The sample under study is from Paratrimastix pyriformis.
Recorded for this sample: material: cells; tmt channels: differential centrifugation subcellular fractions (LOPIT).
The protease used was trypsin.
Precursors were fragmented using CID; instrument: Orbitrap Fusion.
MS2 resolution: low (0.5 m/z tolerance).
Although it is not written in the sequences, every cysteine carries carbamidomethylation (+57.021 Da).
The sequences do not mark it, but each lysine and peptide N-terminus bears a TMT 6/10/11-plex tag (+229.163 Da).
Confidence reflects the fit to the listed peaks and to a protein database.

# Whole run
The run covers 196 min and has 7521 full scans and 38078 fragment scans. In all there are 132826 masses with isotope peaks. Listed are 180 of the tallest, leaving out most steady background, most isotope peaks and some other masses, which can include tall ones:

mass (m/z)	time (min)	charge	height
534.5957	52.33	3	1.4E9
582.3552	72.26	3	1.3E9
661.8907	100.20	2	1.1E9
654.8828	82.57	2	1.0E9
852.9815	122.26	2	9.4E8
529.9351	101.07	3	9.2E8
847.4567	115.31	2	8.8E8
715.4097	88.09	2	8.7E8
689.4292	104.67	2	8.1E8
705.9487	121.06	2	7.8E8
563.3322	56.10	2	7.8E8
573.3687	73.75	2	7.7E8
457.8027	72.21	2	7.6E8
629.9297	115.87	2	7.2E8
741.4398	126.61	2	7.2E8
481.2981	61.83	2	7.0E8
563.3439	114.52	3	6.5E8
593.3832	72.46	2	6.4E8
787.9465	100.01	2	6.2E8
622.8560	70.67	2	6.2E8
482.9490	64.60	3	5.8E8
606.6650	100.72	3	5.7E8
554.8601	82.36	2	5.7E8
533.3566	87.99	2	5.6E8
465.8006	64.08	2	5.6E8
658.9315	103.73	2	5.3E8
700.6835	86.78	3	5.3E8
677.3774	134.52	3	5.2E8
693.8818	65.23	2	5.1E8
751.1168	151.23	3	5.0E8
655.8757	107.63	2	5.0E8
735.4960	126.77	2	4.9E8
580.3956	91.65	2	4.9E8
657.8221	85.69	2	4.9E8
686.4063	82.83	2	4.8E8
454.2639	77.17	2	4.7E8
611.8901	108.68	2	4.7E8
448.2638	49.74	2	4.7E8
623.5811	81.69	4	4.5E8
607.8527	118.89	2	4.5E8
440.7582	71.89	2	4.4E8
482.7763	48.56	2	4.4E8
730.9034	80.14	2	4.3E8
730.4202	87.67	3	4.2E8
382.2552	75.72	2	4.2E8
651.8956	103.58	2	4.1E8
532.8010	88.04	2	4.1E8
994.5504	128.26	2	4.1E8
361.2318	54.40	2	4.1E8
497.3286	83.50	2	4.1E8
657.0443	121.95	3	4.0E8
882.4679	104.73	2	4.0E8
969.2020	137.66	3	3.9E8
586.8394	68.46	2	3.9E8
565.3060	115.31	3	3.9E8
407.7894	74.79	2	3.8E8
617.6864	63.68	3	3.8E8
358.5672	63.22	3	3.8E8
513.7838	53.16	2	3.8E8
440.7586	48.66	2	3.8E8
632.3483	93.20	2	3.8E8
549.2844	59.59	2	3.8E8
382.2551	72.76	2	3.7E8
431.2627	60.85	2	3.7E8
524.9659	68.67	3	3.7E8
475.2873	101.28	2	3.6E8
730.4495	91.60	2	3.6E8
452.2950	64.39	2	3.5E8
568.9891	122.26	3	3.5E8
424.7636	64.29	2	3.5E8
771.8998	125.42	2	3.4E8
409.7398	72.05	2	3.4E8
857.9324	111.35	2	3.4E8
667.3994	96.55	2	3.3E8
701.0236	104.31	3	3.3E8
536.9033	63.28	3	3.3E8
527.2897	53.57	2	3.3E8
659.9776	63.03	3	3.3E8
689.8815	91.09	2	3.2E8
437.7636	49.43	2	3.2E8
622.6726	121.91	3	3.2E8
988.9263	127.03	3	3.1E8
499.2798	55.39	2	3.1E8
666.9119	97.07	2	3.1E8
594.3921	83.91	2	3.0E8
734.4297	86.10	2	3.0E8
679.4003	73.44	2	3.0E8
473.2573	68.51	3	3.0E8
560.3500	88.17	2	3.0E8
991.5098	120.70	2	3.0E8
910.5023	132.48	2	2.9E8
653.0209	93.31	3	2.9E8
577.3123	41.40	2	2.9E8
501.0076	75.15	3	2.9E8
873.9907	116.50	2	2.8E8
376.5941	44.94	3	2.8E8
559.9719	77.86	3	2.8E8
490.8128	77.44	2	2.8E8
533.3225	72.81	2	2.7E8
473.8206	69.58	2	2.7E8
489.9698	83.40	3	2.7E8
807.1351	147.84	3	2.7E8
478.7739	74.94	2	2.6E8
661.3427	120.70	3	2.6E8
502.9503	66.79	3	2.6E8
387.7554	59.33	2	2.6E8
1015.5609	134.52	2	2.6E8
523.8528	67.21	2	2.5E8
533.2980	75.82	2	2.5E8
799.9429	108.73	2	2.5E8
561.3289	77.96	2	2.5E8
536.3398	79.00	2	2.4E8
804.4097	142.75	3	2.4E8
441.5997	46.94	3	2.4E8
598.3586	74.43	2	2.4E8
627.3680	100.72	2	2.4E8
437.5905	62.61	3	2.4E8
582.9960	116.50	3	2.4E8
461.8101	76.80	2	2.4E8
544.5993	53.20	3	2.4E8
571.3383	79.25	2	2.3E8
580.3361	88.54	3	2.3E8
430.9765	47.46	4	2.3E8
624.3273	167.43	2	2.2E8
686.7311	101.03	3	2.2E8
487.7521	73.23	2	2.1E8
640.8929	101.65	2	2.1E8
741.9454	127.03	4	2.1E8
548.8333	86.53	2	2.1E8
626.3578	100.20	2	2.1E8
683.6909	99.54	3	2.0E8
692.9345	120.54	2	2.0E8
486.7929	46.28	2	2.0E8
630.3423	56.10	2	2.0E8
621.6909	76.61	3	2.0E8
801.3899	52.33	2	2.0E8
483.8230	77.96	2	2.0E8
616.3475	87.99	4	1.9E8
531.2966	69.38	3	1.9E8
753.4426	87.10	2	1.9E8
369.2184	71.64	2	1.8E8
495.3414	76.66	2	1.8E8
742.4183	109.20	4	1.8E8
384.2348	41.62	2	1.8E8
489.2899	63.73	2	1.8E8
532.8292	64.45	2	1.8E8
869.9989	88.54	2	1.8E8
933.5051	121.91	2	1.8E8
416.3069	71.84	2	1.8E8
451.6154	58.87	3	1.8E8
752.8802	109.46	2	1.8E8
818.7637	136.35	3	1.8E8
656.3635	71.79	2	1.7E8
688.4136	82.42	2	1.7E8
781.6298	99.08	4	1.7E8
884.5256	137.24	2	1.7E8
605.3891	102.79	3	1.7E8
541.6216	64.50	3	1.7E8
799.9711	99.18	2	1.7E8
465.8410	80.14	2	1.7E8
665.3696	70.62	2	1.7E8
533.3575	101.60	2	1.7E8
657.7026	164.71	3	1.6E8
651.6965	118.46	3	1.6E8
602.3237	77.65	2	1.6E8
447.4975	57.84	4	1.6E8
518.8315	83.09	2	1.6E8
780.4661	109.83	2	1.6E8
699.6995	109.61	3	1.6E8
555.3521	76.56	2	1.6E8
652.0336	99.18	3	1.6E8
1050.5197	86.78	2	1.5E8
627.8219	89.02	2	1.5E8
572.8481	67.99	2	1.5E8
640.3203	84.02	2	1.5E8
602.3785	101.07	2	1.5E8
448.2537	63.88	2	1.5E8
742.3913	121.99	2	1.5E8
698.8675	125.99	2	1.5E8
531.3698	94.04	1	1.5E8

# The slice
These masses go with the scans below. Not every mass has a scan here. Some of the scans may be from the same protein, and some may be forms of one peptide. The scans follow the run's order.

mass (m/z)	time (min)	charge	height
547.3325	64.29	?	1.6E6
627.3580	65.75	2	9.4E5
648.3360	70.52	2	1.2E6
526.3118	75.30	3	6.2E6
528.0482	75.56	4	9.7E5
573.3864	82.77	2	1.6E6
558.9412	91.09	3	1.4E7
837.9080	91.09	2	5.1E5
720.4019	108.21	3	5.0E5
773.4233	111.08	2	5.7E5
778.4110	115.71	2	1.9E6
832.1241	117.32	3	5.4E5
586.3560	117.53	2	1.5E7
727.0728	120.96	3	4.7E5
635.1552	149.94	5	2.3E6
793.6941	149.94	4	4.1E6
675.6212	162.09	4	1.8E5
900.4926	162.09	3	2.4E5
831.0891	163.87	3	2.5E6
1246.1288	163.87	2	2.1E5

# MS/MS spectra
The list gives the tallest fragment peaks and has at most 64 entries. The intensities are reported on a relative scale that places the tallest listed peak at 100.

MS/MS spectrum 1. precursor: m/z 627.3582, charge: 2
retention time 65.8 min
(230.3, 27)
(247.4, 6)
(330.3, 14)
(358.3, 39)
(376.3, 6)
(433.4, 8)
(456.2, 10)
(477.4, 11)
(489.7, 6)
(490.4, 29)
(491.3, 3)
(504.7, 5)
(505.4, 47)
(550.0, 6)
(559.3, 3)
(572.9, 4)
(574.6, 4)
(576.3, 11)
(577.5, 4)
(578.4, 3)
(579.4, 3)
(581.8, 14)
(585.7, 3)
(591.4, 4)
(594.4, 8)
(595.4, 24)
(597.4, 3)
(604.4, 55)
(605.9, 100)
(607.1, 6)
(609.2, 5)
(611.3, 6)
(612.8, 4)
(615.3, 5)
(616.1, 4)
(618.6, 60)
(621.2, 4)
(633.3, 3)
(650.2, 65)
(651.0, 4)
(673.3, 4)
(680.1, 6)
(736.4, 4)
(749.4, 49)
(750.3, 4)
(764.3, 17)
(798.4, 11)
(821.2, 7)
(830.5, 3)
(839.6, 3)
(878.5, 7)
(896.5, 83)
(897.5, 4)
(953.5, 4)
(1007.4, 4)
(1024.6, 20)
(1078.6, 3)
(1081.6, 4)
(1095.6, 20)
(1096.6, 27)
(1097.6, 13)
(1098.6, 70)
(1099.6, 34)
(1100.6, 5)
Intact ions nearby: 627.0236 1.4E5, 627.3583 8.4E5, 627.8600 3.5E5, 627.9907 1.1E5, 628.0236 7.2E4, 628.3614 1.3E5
Ions assigned:
| m/z | ion |
|---|---|
| 376.3 | y1 +K |
| 433.4 | y2 +G |
| 604.4 | y4 +NG |
| 650.2 | b3 +FLC |
| 878.5 | b6 +NGG |
| 490.4 | y3 or b2 |
| 764.3 | y5 or b4 |
| 618.6 | parent-H2O^2 |
Assignment: FLCNGGK
Chance of being right: 35%
Protein: Methionine synthase (PAPYR_5127, A0ABQ8UIL8), if the peptide is right

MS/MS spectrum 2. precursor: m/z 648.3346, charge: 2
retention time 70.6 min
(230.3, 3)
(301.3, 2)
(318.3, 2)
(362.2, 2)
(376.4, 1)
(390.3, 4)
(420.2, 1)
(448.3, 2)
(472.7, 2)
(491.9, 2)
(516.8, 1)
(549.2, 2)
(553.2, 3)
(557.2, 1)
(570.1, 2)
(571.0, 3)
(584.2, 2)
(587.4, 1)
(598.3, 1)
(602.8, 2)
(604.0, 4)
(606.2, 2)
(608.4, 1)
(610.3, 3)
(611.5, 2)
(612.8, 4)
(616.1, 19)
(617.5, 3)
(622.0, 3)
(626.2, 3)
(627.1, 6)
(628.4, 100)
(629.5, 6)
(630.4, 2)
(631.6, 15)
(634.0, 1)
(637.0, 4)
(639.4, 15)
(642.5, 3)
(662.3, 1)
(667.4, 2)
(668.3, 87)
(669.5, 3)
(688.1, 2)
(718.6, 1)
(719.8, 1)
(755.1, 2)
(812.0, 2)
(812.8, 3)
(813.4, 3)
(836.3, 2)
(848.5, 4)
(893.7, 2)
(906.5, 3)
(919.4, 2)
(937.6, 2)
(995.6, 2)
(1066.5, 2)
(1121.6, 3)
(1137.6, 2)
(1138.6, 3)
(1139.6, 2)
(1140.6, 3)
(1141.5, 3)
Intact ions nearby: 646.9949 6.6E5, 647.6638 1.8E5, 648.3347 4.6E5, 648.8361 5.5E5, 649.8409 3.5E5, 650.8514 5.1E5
Ions assigned:
| m/z | ion |
|---|---|
| 628.4 | y6 |
| 906.5 | y8 +YD |
| 390.3 | b1 +C |
| 553.2 | b2 +Y |
| 668.3 | b3 +D |
| 937.6 | b6 +PAT |
| 1121.6 | b8 +IA |
| 610.3 | y6-H2O |
| 919.4 | b6-H2O |
| 639.4 | parent-H2O^2 |
| 629.5 | y6 13C |
Assignment: CYDPATIAR
Chance of being right: 98%
Protein: Phosphoglucomutase (PAPYR_2084, A0ABQ8UQT0)

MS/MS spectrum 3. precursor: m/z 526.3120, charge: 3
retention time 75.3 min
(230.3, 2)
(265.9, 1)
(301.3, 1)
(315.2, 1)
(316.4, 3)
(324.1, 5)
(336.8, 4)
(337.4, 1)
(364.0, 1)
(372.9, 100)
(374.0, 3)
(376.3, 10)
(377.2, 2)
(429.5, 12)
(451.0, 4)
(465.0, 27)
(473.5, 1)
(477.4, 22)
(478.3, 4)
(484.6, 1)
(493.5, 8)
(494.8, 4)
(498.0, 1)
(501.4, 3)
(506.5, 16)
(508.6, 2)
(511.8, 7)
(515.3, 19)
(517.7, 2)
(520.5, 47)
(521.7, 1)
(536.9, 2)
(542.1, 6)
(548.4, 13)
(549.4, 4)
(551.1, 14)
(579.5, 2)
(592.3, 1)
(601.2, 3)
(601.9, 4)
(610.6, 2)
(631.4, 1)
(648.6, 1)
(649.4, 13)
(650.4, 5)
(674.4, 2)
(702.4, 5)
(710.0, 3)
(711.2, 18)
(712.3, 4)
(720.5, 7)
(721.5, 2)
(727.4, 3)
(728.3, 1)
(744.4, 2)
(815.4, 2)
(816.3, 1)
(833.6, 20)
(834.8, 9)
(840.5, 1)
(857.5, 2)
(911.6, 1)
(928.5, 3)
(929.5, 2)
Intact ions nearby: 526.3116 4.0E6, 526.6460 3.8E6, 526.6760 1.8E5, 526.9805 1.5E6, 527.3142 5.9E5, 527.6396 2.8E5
Ions assigned:
| m/z | ion |
|---|---|
| 376.3 | y1 +K |
| 477.4 | y2 +T |
| 548.4 | y3 +A |
| 649.4 | y4 +T |
| 720.5 | y5 +A |
| 833.6 | y6 +I |
| 744.4 | b4 |
| 372.9 | b4^2 |
| 429.5 | b5^2 +I |
| 928.5 | b6 +A |
| 465.0 | b6^2 |
| 515.3 | b7^2 +T |
| 551.1 | b8^2 +A |
| 727.4 | b4-NH3 |
| 506.5 | b7-H2O^2 |
| 520.5 | parent-H2O^3 |
| 377.2 | y1 13C |
| 478.3 | y2 13C |
| 549.4 | y3 13C |
| 650.4 | y4 13C |
| 721.5 | y5 13C |
| 728.3 | b4-NH3 13C |
| 929.5 | b6 13C |
Assignment: RGWDIATATK
Chance of being right: 99%
Protein: Methionine synthase (PAPYR_5127, A0ABQ8UIL8)

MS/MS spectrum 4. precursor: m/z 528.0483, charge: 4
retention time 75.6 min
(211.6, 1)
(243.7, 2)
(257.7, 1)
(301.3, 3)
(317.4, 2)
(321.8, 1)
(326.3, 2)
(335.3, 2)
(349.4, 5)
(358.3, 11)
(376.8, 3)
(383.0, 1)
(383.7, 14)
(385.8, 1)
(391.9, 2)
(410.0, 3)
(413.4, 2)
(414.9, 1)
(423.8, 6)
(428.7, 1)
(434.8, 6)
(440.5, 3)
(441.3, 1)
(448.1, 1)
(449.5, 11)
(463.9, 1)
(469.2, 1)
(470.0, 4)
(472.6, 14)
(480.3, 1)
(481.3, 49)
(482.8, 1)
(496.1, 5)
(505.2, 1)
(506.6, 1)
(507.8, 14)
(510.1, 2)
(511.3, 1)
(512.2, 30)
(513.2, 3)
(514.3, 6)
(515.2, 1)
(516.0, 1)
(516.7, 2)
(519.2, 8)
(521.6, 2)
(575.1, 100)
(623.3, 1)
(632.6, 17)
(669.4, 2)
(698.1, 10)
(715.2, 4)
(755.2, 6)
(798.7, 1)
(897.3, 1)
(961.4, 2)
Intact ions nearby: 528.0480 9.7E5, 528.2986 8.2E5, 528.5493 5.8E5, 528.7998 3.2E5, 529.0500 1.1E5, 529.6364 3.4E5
Ions assigned:
| m/z | ion |
|---|---|
| 669.4 | y4 |
| 335.3 | y4^2 |
| 470.0 | y6^2 +LR |
| 575.1 | y8^2 +PL |
| 383.7 | y8^3 |
| 632.6 | y9^2 +D |
| 698.1 | y10^2 +M |
| 755.2 | y11^2 +N |
| 514.3 | b2 +M(ox)H |
| 301.3 | b3^2 +S |
| 715.2 | b4 +N |
| 423.8 | b5^2 +M |
| 496.1 | b2-H2O |
| 358.3 | b4^2 or y1-H2O |
| 481.3 | b6^2 or b10^3 |
| 515.2 | b2 13C |
Assignment: M(ox)HSNMDPLLRPPVK
Chance of being right: 99%
Protein: Phosphoglucomutase (PAPYR_2084, A0ABQ8UQT0)

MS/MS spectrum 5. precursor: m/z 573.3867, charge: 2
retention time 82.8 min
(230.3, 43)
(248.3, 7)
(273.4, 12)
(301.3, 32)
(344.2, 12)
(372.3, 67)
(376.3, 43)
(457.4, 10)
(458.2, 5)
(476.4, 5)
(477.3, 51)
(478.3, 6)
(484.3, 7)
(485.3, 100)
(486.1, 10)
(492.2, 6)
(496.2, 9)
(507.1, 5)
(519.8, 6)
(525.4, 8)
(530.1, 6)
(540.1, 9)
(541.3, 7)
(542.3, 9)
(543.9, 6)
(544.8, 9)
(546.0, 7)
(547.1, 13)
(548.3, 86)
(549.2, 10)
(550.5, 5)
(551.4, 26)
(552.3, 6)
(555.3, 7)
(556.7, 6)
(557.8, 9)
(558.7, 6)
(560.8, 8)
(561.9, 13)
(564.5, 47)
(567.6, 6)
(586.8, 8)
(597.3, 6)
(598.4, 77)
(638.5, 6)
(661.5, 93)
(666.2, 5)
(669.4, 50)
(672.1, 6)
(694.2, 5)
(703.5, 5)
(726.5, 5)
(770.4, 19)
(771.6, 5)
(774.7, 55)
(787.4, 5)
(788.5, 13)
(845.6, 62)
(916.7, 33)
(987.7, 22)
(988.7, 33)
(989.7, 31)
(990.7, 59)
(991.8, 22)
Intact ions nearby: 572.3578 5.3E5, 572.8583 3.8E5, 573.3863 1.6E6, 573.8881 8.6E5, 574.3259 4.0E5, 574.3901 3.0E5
Ions assigned:
| m/z | ion |
|---|---|
| 376.3 | y1 +K |
| 477.3 | y2 +T |
| 548.3 | y3 +A |
| 661.5 | y4 +L |
| 774.7 | y5 +L |
| 845.6 | y6 +A |
| 301.3 | b1 +A |
| 372.3 | b2 +A |
| 485.3 | b3 +L |
| 598.4 | b4 +L |
| 669.4 | b5 +A |
| 770.4 | b6 +T |
| 273.4 | a1 |
| 344.2 | a2 |
| 457.4 | a3 |
| 564.5 | parent-H2O^2 |
| 478.3 | y2 13C |
| 549.2 | y3 13C |
Assignment: AALLATK
Chance of being right: 90%
Alternatives: AAILATK (10%)
Protein: Methionine synthase (PAPYR_5127, A0ABQ8UIL8)

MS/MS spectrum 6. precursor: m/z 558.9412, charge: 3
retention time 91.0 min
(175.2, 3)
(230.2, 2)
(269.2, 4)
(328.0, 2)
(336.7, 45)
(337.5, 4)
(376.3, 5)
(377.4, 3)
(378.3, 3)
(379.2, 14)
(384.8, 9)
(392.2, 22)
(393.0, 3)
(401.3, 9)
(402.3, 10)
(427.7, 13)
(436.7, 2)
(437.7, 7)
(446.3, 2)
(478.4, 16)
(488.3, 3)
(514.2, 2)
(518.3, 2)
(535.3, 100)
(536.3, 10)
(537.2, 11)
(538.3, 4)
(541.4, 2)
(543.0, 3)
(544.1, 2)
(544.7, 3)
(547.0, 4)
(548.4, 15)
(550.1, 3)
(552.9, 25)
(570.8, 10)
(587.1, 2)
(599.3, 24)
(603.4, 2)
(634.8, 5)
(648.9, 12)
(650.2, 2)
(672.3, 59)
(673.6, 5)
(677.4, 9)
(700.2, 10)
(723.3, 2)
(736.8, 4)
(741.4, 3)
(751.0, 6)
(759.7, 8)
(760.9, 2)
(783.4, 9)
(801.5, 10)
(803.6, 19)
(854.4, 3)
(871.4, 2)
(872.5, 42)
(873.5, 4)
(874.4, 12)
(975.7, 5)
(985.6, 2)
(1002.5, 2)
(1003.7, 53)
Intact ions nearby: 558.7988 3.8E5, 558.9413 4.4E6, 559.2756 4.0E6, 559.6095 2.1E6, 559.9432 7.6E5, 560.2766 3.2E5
Ions assigned:
| m/z | ion |
|---|---|
| 175.2 | y1 +R |
| 379.2 | y3 +GF |
| 478.4 | y4 +V |
| 535.3 | y5 +G |
| 336.7 | y6^2 +H |
| 803.6 | y7 +M |
| 402.3 | y7^2 |
| 874.4 | y8 +A |
| 437.7 | y8^2 |
| 975.7 | y9 +T |
| 488.3 | y9^2 |
| 537.2 | b2 +FC |
| 700.2 | b3 +Y |
| 801.5 | b4 +T |
| 401.3 | b4^2 |
| 872.5 | b5 +A |
| 1003.7 | b6 +M |
| 570.8 | b7^2 +H |
| 599.3 | b8^2 +G |
| 648.9 | b9^2 +V |
| 677.4 | b10^2 +G |
| 751.0 | b11^2 +F |
| 783.4 | b4-H2O |
| 854.4 | b5-H2O |
| 672.3 | y6 or a3 |
| 552.9 | parent-H2O^3 |
| 536.3 | y5 13C |
| 538.3 | b2 13C |
| 873.5 | b5 13C |
Assignment: FCYTAMHGVGFR
Chance of being right: 99%
Protein: Phosphoglucomutase (PAPYR_2084, A0ABQ8UQT0)

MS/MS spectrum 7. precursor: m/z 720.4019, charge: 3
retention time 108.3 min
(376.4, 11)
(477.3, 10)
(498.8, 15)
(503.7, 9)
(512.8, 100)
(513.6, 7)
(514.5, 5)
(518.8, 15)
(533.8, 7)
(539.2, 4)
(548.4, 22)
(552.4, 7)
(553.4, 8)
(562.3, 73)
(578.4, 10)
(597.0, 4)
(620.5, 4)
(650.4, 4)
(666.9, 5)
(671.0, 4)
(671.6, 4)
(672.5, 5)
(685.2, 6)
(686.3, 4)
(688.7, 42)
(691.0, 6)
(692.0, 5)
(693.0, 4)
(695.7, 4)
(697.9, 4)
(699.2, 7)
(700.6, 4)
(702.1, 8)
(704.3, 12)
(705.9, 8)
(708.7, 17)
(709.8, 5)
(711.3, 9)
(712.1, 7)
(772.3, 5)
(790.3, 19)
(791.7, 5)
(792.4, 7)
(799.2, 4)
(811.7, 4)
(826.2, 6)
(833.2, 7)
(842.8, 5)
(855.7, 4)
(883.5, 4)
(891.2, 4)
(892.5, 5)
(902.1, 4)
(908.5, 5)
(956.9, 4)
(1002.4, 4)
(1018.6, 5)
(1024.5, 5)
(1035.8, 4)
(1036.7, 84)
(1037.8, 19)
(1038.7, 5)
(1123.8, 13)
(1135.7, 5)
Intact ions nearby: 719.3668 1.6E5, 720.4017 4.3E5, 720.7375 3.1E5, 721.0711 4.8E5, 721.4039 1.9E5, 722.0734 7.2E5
Ions assigned:
| m/z | ion |
|---|---|
| 376.4 | y1 +K |
| 477.3 | y2 +T |
| 578.4 | y3 +T |
| 792.4 | y5 +TL |
| 1036.7 | y7 +PF |
| 518.8 | y7^2 |
| 1135.7 | y8 +V |
| 790.3 | b5 |
| 1024.5 | b7 +PH |
| 512.8 | b7^2 |
| 562.3 | b8^2 +V |
| 892.5 | b14^2 |
| 503.7 | b7-H2O^2 |
| 1037.8 | y7 13C |
Assignment: DICATPHVPFTLTTK
Chance of being right: 99%
Protein: Phosphoglucomutase (PAPYR_2084, A0ABQ8UQT0)

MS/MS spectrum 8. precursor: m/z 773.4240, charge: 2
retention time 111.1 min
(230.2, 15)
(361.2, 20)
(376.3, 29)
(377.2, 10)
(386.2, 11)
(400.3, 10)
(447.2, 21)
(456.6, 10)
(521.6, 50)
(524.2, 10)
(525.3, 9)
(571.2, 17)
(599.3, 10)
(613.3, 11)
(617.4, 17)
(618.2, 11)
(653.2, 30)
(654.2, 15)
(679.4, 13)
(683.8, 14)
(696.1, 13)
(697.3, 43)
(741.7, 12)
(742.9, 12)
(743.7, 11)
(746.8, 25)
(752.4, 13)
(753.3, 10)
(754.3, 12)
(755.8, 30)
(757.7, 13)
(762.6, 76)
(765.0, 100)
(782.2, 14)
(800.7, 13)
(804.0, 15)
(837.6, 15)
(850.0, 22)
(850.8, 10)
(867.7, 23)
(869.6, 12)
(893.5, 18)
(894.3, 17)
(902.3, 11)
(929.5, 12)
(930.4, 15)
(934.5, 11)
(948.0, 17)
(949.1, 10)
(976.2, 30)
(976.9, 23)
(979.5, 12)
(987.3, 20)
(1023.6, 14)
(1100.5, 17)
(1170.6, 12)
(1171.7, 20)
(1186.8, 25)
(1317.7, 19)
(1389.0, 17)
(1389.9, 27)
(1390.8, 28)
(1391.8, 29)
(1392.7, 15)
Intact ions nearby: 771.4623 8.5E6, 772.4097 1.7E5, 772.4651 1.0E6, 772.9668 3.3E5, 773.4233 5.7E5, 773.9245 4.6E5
Ions assigned:
| m/z | ion |
|---|---|
| 376.3 | y1 +K |
| 447.2 | y2 +A |
| 617.4 | y4 +GL |
| 893.5 | y6 +EF |
| 361.2 | b1 +M |
| 524.2 | b2 +Y |
| 653.2 | b3 +E |
| 782.2 | b4 +E |
| 929.5 | b5 +F |
| 1170.6 | b8 +GLA |
| 377.2 | y1 13C |
| 654.2 | b3 13C |
Assignment: MYEEFGLAK
Chance of being right: 99%
Protein: Phosphoglucomutase (PAPYR_2084, A0ABQ8UQT0)

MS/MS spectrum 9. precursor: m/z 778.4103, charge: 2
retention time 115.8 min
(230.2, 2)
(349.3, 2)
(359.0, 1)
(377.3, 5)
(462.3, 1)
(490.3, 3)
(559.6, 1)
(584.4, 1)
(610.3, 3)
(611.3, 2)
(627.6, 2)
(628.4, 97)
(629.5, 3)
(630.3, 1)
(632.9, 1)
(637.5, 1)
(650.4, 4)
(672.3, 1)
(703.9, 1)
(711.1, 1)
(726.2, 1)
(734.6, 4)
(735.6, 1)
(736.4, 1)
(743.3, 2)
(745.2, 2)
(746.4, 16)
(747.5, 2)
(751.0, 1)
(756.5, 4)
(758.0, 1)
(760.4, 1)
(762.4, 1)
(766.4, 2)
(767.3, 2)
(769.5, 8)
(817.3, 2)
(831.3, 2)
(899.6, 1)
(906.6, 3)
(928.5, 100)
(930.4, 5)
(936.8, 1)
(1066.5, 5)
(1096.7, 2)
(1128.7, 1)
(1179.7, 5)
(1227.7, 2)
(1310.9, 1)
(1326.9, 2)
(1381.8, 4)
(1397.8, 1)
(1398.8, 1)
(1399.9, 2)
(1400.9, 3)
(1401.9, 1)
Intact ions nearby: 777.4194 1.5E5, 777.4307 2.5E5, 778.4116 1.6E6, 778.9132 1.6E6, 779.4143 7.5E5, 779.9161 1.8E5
Against scan 2, the neutral mass is about 260.15 Da heavier. The peaks in common include that scan's y6 and y8. Shifted by that mass: scan 2's b1 to 650.4 (b3 here), b3 to 928.5 (b5 here), b8 to 1381.8 (b10 here).
Ions assigned:
| m/z | ion |
|---|---|
| 628.4 | y6 |
| 906.6 | y8 +YD |
| 1066.5 | y9 +C |
| 377.3 | b1 +F |
| 490.3 | b2 +L |
| 650.4 | b3 +C |
| 928.5 | b5 +YD |
| 1381.8 | b10 |
| 610.3 | y6-H2O |
| 769.5 | parent-H2O^2 |
| 629.5 | y6 13C |
Assignment: FLCYDPATIAR
Chance of being right: 99%
Protein: Phosphoglucomutase (PAPYR_2084, A0ABQ8UQT0)

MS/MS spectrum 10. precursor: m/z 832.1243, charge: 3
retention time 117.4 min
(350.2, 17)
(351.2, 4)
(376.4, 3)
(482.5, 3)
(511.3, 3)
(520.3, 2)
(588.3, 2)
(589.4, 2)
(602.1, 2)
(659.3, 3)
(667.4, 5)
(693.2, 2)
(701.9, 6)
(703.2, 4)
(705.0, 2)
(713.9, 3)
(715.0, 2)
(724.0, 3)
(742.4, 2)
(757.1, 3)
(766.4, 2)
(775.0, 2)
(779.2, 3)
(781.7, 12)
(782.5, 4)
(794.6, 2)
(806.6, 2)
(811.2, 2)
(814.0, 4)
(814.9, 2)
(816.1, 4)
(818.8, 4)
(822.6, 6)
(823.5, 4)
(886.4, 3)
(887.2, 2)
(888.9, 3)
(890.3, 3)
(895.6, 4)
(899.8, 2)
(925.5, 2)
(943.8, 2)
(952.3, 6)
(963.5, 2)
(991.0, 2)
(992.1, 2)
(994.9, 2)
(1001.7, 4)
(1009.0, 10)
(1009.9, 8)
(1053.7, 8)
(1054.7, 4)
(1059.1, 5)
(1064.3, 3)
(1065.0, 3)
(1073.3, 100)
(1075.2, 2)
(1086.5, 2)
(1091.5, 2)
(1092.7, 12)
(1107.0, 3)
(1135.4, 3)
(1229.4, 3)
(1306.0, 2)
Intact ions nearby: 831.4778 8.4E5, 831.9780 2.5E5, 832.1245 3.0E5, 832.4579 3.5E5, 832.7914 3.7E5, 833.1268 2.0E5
Ions assigned:
| m/z | ion |
|---|---|
| 350.2 | y3 +PPH |
| 701.9 | y10^2 |
| 963.5 | b7 |
| 1092.7 | b8 +E |
| 895.6 | b12^2 |
| 1009.0 | b14^2 +NL |
| 1073.3 | b15^2 +Q |
| 351.2 | y3 13C |
Assignment: AMVATFLEPEKNNLQPPH
Chance of being right: 99%
Protein: Phosphoglucomutase (PAPYR_2084, A0ABQ8UQT0)

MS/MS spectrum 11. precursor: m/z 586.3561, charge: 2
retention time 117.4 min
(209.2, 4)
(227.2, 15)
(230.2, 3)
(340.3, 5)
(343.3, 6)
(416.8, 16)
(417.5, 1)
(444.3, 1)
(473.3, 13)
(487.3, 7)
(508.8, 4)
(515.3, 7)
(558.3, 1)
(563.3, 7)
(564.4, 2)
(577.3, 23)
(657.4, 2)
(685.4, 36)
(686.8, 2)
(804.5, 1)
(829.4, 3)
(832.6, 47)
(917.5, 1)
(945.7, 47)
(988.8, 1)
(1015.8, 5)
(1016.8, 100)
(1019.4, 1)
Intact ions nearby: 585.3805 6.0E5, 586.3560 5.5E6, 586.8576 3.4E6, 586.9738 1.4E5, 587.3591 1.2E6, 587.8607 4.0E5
Ions assigned:
| m/z | ion |
|---|---|
| 227.2 | y2 +AH |
| 340.3 | y3 +L |
| 487.3 | y4 +F |
| 829.4 | y8 |
| 343.3 | b1 +I |
| 444.3 | b2 +T |
| 515.3 | b3 +A |
| 685.4 | b5 +AV |
| 832.6 | b6 +F |
| 945.7 | b7 +L |
| 1016.8 | b8 +A |
| 209.2 | y2-H2O |
| 577.3 | parent-H2O^2 |
Assignment: ITAAVFLAH
Chance of being right: 99%
Protein: Phosphoglucomutase (PAPYR_2084, A0ABQ8UQT0)

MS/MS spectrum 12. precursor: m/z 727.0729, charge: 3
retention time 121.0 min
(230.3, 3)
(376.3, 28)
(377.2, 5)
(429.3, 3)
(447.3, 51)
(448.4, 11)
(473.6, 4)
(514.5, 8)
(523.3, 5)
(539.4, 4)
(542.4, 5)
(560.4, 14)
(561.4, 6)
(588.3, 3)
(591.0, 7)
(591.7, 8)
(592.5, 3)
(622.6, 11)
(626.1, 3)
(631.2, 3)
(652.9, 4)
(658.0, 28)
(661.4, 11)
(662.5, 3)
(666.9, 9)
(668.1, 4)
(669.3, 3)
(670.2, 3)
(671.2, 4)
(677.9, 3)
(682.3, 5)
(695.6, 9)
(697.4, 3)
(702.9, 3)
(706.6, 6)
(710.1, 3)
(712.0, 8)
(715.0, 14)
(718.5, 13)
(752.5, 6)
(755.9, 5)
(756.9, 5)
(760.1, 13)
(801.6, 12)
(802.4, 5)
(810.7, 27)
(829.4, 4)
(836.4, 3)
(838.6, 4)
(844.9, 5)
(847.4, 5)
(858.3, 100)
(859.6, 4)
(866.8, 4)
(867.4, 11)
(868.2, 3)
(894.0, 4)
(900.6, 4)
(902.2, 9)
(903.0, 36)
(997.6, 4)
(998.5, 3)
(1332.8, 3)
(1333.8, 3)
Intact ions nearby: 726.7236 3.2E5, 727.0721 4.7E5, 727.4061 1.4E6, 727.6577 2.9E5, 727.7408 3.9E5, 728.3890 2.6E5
Ions assigned:
| m/z | ion |
|---|---|
| 376.3 | y1 +K |
| 447.3 | y2 +A |
| 560.4 | y3 +I |
| 661.4 | y4 +T |
| 847.4 | y5 +W |
| 523.3 | b8^2 |
| 1332.8 | b11 +ESA |
| 666.9 | b11^2 |
| 760.1 | b12^2 +W |
| 810.7 | b13^2 +T |
| 867.4 | b14^2 +I |
| 429.3 | y2-H2O |
| 542.4 | y3-H2O |
| 829.4 | y5-H2O |
| 900.6 | y6-H2O |
| 514.5 | b8-H2O^2 |
| 622.6 | b10-H2O^2 |
| 658.0 | b11-H2O^2 |
| 801.6 | b13-H2O^2 |
| 858.3 | b14-H2O^2 |
| 377.2 | y1 13C |
| 448.4 | y2 13C |
| 561.4 | y3 13C |
| 662.5 | y4 13C |
| 1333.8 | b11 13C |
Assignment: TTLGENTVESAWTIAK
Chance of being right: 90%
Protein: Box H/ACA snoRNP assembly protein Shq1 (PAPYR_10360, A0ABQ8U8T7)

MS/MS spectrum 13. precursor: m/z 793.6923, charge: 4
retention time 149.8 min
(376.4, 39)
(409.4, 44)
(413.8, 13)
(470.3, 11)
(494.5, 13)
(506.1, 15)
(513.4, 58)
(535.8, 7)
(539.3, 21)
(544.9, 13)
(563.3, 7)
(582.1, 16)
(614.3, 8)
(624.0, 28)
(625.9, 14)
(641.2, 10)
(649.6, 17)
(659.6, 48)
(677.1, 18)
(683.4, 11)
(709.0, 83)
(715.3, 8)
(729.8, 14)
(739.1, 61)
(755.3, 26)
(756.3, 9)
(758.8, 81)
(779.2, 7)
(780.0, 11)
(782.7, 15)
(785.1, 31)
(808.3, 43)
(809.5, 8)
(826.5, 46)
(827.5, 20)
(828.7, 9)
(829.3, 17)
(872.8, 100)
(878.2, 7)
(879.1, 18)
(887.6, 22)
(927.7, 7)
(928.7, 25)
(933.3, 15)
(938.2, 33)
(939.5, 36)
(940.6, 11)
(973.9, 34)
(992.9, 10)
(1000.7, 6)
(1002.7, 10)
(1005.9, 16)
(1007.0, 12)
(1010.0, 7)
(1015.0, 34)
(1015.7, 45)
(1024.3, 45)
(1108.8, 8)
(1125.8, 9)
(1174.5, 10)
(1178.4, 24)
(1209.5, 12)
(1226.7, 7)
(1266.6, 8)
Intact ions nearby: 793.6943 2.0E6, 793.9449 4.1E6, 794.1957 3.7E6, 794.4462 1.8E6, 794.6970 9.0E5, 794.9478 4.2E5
Ions assigned:
| m/z | ion |
|---|---|
| 376.4 | y1 +K |
| 513.4 | y2 +H |
| 641.2 | y3 +Q |
| 755.3 | y4 +N |
| 826.5 | y5 +A |
| 413.8 | y5^2 |
| 939.5 | y6 +L |
| 470.3 | y6^2 |
| 1125.8 | y7 +W |
| 563.3 | y7^2 |
| 1226.7 | y8 +T |
| 649.6 | y9^2 +A |
| 779.2 | y11^2 +EM |
| 829.3 | y12^2 +V |
| 1178.4 | y20^2 |
| 409.4 | b3^2 +DKD |
| 494.5 | b5^2 +GL |
| 544.9 | b6^2 +T |
| 624.0 | b8^2 +TG |
| 659.6 | b9^2 +A |
| 709.0 | b10^2 +V |
| 758.8 | b11^2 +V |
| 808.3 | b12^2 +V |
| 872.8 | b13^2 +E |
| 938.2 | b14^2 +M |
| 973.9 | b15^2 +A |
| 1024.3 | b16^2 +T |
| 1266.6 | b20^2 |
| 1015.0 | b16-H2O^2 |
| 1209.5 | b19^2 or y8-NH3 |
| 756.3 | y4 13C |
| 827.5 | y5 13C |
| 940.6 | y6 13C |
Assignment: DKDGLTTGAVVVEMATWLANQHK
Chance of being right: 99%
Protein: Phosphoglucomutase (PAPYR_2084, A0ABQ8UQT0)

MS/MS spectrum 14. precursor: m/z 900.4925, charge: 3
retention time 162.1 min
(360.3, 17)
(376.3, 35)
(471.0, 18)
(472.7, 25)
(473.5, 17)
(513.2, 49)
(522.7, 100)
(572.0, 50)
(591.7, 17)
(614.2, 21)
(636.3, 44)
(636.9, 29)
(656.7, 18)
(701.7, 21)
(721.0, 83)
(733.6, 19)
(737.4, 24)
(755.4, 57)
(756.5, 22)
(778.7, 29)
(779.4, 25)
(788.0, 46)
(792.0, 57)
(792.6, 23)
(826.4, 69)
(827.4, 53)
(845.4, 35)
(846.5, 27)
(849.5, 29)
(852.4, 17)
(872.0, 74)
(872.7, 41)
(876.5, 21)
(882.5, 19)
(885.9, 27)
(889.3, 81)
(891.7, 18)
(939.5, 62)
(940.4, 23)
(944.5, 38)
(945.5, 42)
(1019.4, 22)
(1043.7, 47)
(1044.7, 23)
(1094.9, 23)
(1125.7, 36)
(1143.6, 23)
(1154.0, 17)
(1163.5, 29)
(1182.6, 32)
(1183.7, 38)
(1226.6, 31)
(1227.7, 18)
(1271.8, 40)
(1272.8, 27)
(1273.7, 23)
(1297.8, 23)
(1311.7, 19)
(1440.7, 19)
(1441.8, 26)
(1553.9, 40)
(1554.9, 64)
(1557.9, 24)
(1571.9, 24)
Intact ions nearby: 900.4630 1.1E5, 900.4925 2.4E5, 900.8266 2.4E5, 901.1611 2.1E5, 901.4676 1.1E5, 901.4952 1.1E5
Against scan 13, this peptide measures about 472.28 Da lighter. The peaks in common include scan 13's y1, y2, y4, y5, y6, y7 and y8. Shifted by that mass, divided by the ion's charge: scan 13's b12^2 to 572.0 (b10^2 here), b13^2 to 636.3 (b11^2 here), b14^2 to 701.7 (b12^2 here), b16^2 to 788.0 (b14^2 here).
Ions assigned:
| m/z | ion |
|---|---|
| 376.3 | y1 +K |
| 513.2 | y2 +H |
| 755.4 | y4 +NQ |
| 826.4 | y5 +A |
| 939.5 | y6 +L |
| 1125.7 | y7 +W |
| 1226.6 | y8 +T |
| 1297.8 | y9 +A |
| 1557.9 | y11 +EM |
| 845.4 | b7 |
| 944.5 | b8 +V |
| 1043.7 | b9 +V |
| 572.0 | b10^2 +V |
| 1271.8 | b11 +E |
| 636.3 | b11^2 |
| 701.7 | b12^2 +M |
| 788.0 | b14^2 +AT |
| 872.0 | b15-H2O^2 |
| 737.4 | b13^2 or y4-H2O |
| 756.5 | y4 13C |
| 940.4 | y6 13C |
| 1044.7 | b9 13C |
| 1227.7 | y8 13C |
| 1272.8 | b11 13C |
Assignment: DGLTTGAVVVEMATWLANQHK
Chance of being right: 99%
Protein: Phosphoglucomutase (PAPYR_2084, A0ABQ8UQT0)

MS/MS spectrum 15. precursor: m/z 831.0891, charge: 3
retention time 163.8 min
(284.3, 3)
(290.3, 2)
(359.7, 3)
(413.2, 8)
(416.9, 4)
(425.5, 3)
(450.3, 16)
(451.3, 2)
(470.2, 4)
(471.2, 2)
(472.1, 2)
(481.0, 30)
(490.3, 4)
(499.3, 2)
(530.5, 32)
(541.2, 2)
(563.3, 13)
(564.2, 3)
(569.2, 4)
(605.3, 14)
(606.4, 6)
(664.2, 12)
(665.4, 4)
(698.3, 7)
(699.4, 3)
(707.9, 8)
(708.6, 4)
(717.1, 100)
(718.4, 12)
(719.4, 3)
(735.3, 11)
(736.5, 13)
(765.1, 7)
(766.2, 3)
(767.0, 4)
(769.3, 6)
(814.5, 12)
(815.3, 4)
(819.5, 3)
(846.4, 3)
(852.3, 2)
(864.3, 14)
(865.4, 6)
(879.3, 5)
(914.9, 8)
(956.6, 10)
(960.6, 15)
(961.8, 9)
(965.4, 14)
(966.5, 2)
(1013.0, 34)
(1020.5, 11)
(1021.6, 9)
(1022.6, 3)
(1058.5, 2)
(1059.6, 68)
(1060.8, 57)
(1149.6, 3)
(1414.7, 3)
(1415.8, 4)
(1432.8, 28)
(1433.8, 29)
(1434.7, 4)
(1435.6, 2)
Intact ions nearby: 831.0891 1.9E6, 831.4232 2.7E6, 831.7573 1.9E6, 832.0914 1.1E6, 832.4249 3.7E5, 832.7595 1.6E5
Ions assigned:
| m/z | ion |
|---|---|
| 450.3 | y3 +CDR |
| 563.3 | y4 +L |
| 664.2 | y5 +T |
| 735.3 | y6 +A |
| 864.3 | y7 +E |
| 1020.5 | y9 +GV |
| 1149.6 | y10 +E |
| 1432.8 | y12 +PW |
| 717.1 | y12^2 |
| 490.3 | b2 +FI |
| 605.3 | b3 +D |
| 718.4 | b4 +L |
| 960.6 | b6 +NQ |
| 481.0 | b6^2 |
| 1059.6 | b7 +V |
| 530.5 | b7^2 |
| 736.5 | b10^2 +PWE |
| 765.1 | b11^2 +G |
| 965.4 | b15^2 |
| 846.4 | y7-H2O |
| 1414.7 | y12-H2O |
| 707.9 | y12-H2O^2 |
| 1013.0 | b16-H2O^2 |
| 814.5 | b12^2 or b5-H2O |
| 451.3 | y3 13C |
| 564.2 | y4 13C |
| 606.4 | b3 13C |
| 665.4 | y5 13C |
| 719.4 | b4 13C |
| 865.4 | y7 13C |
| 1060.8 | b7 13C |
| 1433.8 | y12 13C |
Assignment: FIDLNQVPWEGVEATLCDR
Chance of being right: 99%
Protein: Phosphoglucomutase (PAPYR_2084, A0ABQ8UQT0)

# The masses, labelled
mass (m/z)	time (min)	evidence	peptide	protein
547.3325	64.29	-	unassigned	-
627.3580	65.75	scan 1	FLCNGGK (only a guess)	Methionine synthase (A0ABQ8UIL8), if the peptide is right
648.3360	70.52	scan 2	CYDPATIAR	Phosphoglucomutase (A0ABQ8UQT0)
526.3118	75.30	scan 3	RGWDIATATK	Methionine synthase (A0ABQ8UIL8)
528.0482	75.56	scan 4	M(ox)HSNMDPLLRPPVK	Phosphoglucomutase (A0ABQ8UQT0)
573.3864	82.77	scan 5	AALLATK	Methionine synthase (A0ABQ8UIL8)
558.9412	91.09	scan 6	FCYTAMHGVGFR	Phosphoglucomutase (A0ABQ8UQT0)
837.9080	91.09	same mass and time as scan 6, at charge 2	FCYTAMHGVGFR	Phosphoglucomutase (A0ABQ8UQT0)
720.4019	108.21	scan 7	DICATPHVPFTLTTK	Phosphoglucomutase (A0ABQ8UQT0)
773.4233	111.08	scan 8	MYEEFGLAK	Phosphoglucomutase (A0ABQ8UQT0)
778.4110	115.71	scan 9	FLCYDPATIAR	Phosphoglucomutase (A0ABQ8UQT0)
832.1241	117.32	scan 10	AMVATFLEPEKNNLQPPH	Phosphoglucomutase (A0ABQ8UQT0)
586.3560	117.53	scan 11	ITAAVFLAH	Phosphoglucomutase (A0ABQ8UQT0)
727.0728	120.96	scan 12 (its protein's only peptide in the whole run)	TTLGENTVESAWTIAK	Box H/ACA snoRNP assembly protein Shq1 (A0ABQ8U8T7) (rests on one peptide)
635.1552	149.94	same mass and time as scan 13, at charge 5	DKDGLTTGAVVVEMATWLANQHK	Phosphoglucomutase (A0ABQ8UQT0)
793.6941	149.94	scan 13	DKDGLTTGAVVVEMATWLANQHK	Phosphoglucomutase (A0ABQ8UQT0)
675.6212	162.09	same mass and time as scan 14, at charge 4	DGLTTGAVVVEMATWLANQHK	Phosphoglucomutase (A0ABQ8UQT0)
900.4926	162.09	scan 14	DGLTTGAVVVEMATWLANQHK	Phosphoglucomutase (A0ABQ8UQT0)
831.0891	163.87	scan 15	FIDLNQVPWEGVEATLCDR	Phosphoglucomutase (A0ABQ8UQT0)
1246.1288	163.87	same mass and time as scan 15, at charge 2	FIDLNQVPWEGVEATLCDR	Phosphoglucomutase (A0ABQ8UQT0)

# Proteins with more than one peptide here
- Scans 2, 4, 6, 7, 8, 9, 10, 11, 13, 14 and 15: 11 peptides of Phosphoglucomutase (PAPYR_2084, A0ABQ8UQT0). These scans cover residues 109-117, 126-140, 181-199, 226-251, 256-264, 422-444, 467-477 and 580-597 of its 597 residues.
- Scans 3 and 5: 2 peptides of Methionine synthase (PAPYR_5127, A0ABQ8UIL8). These scans cover residues 31-37 and 180-189 of its 196 residues. Scan 1 may belong here too.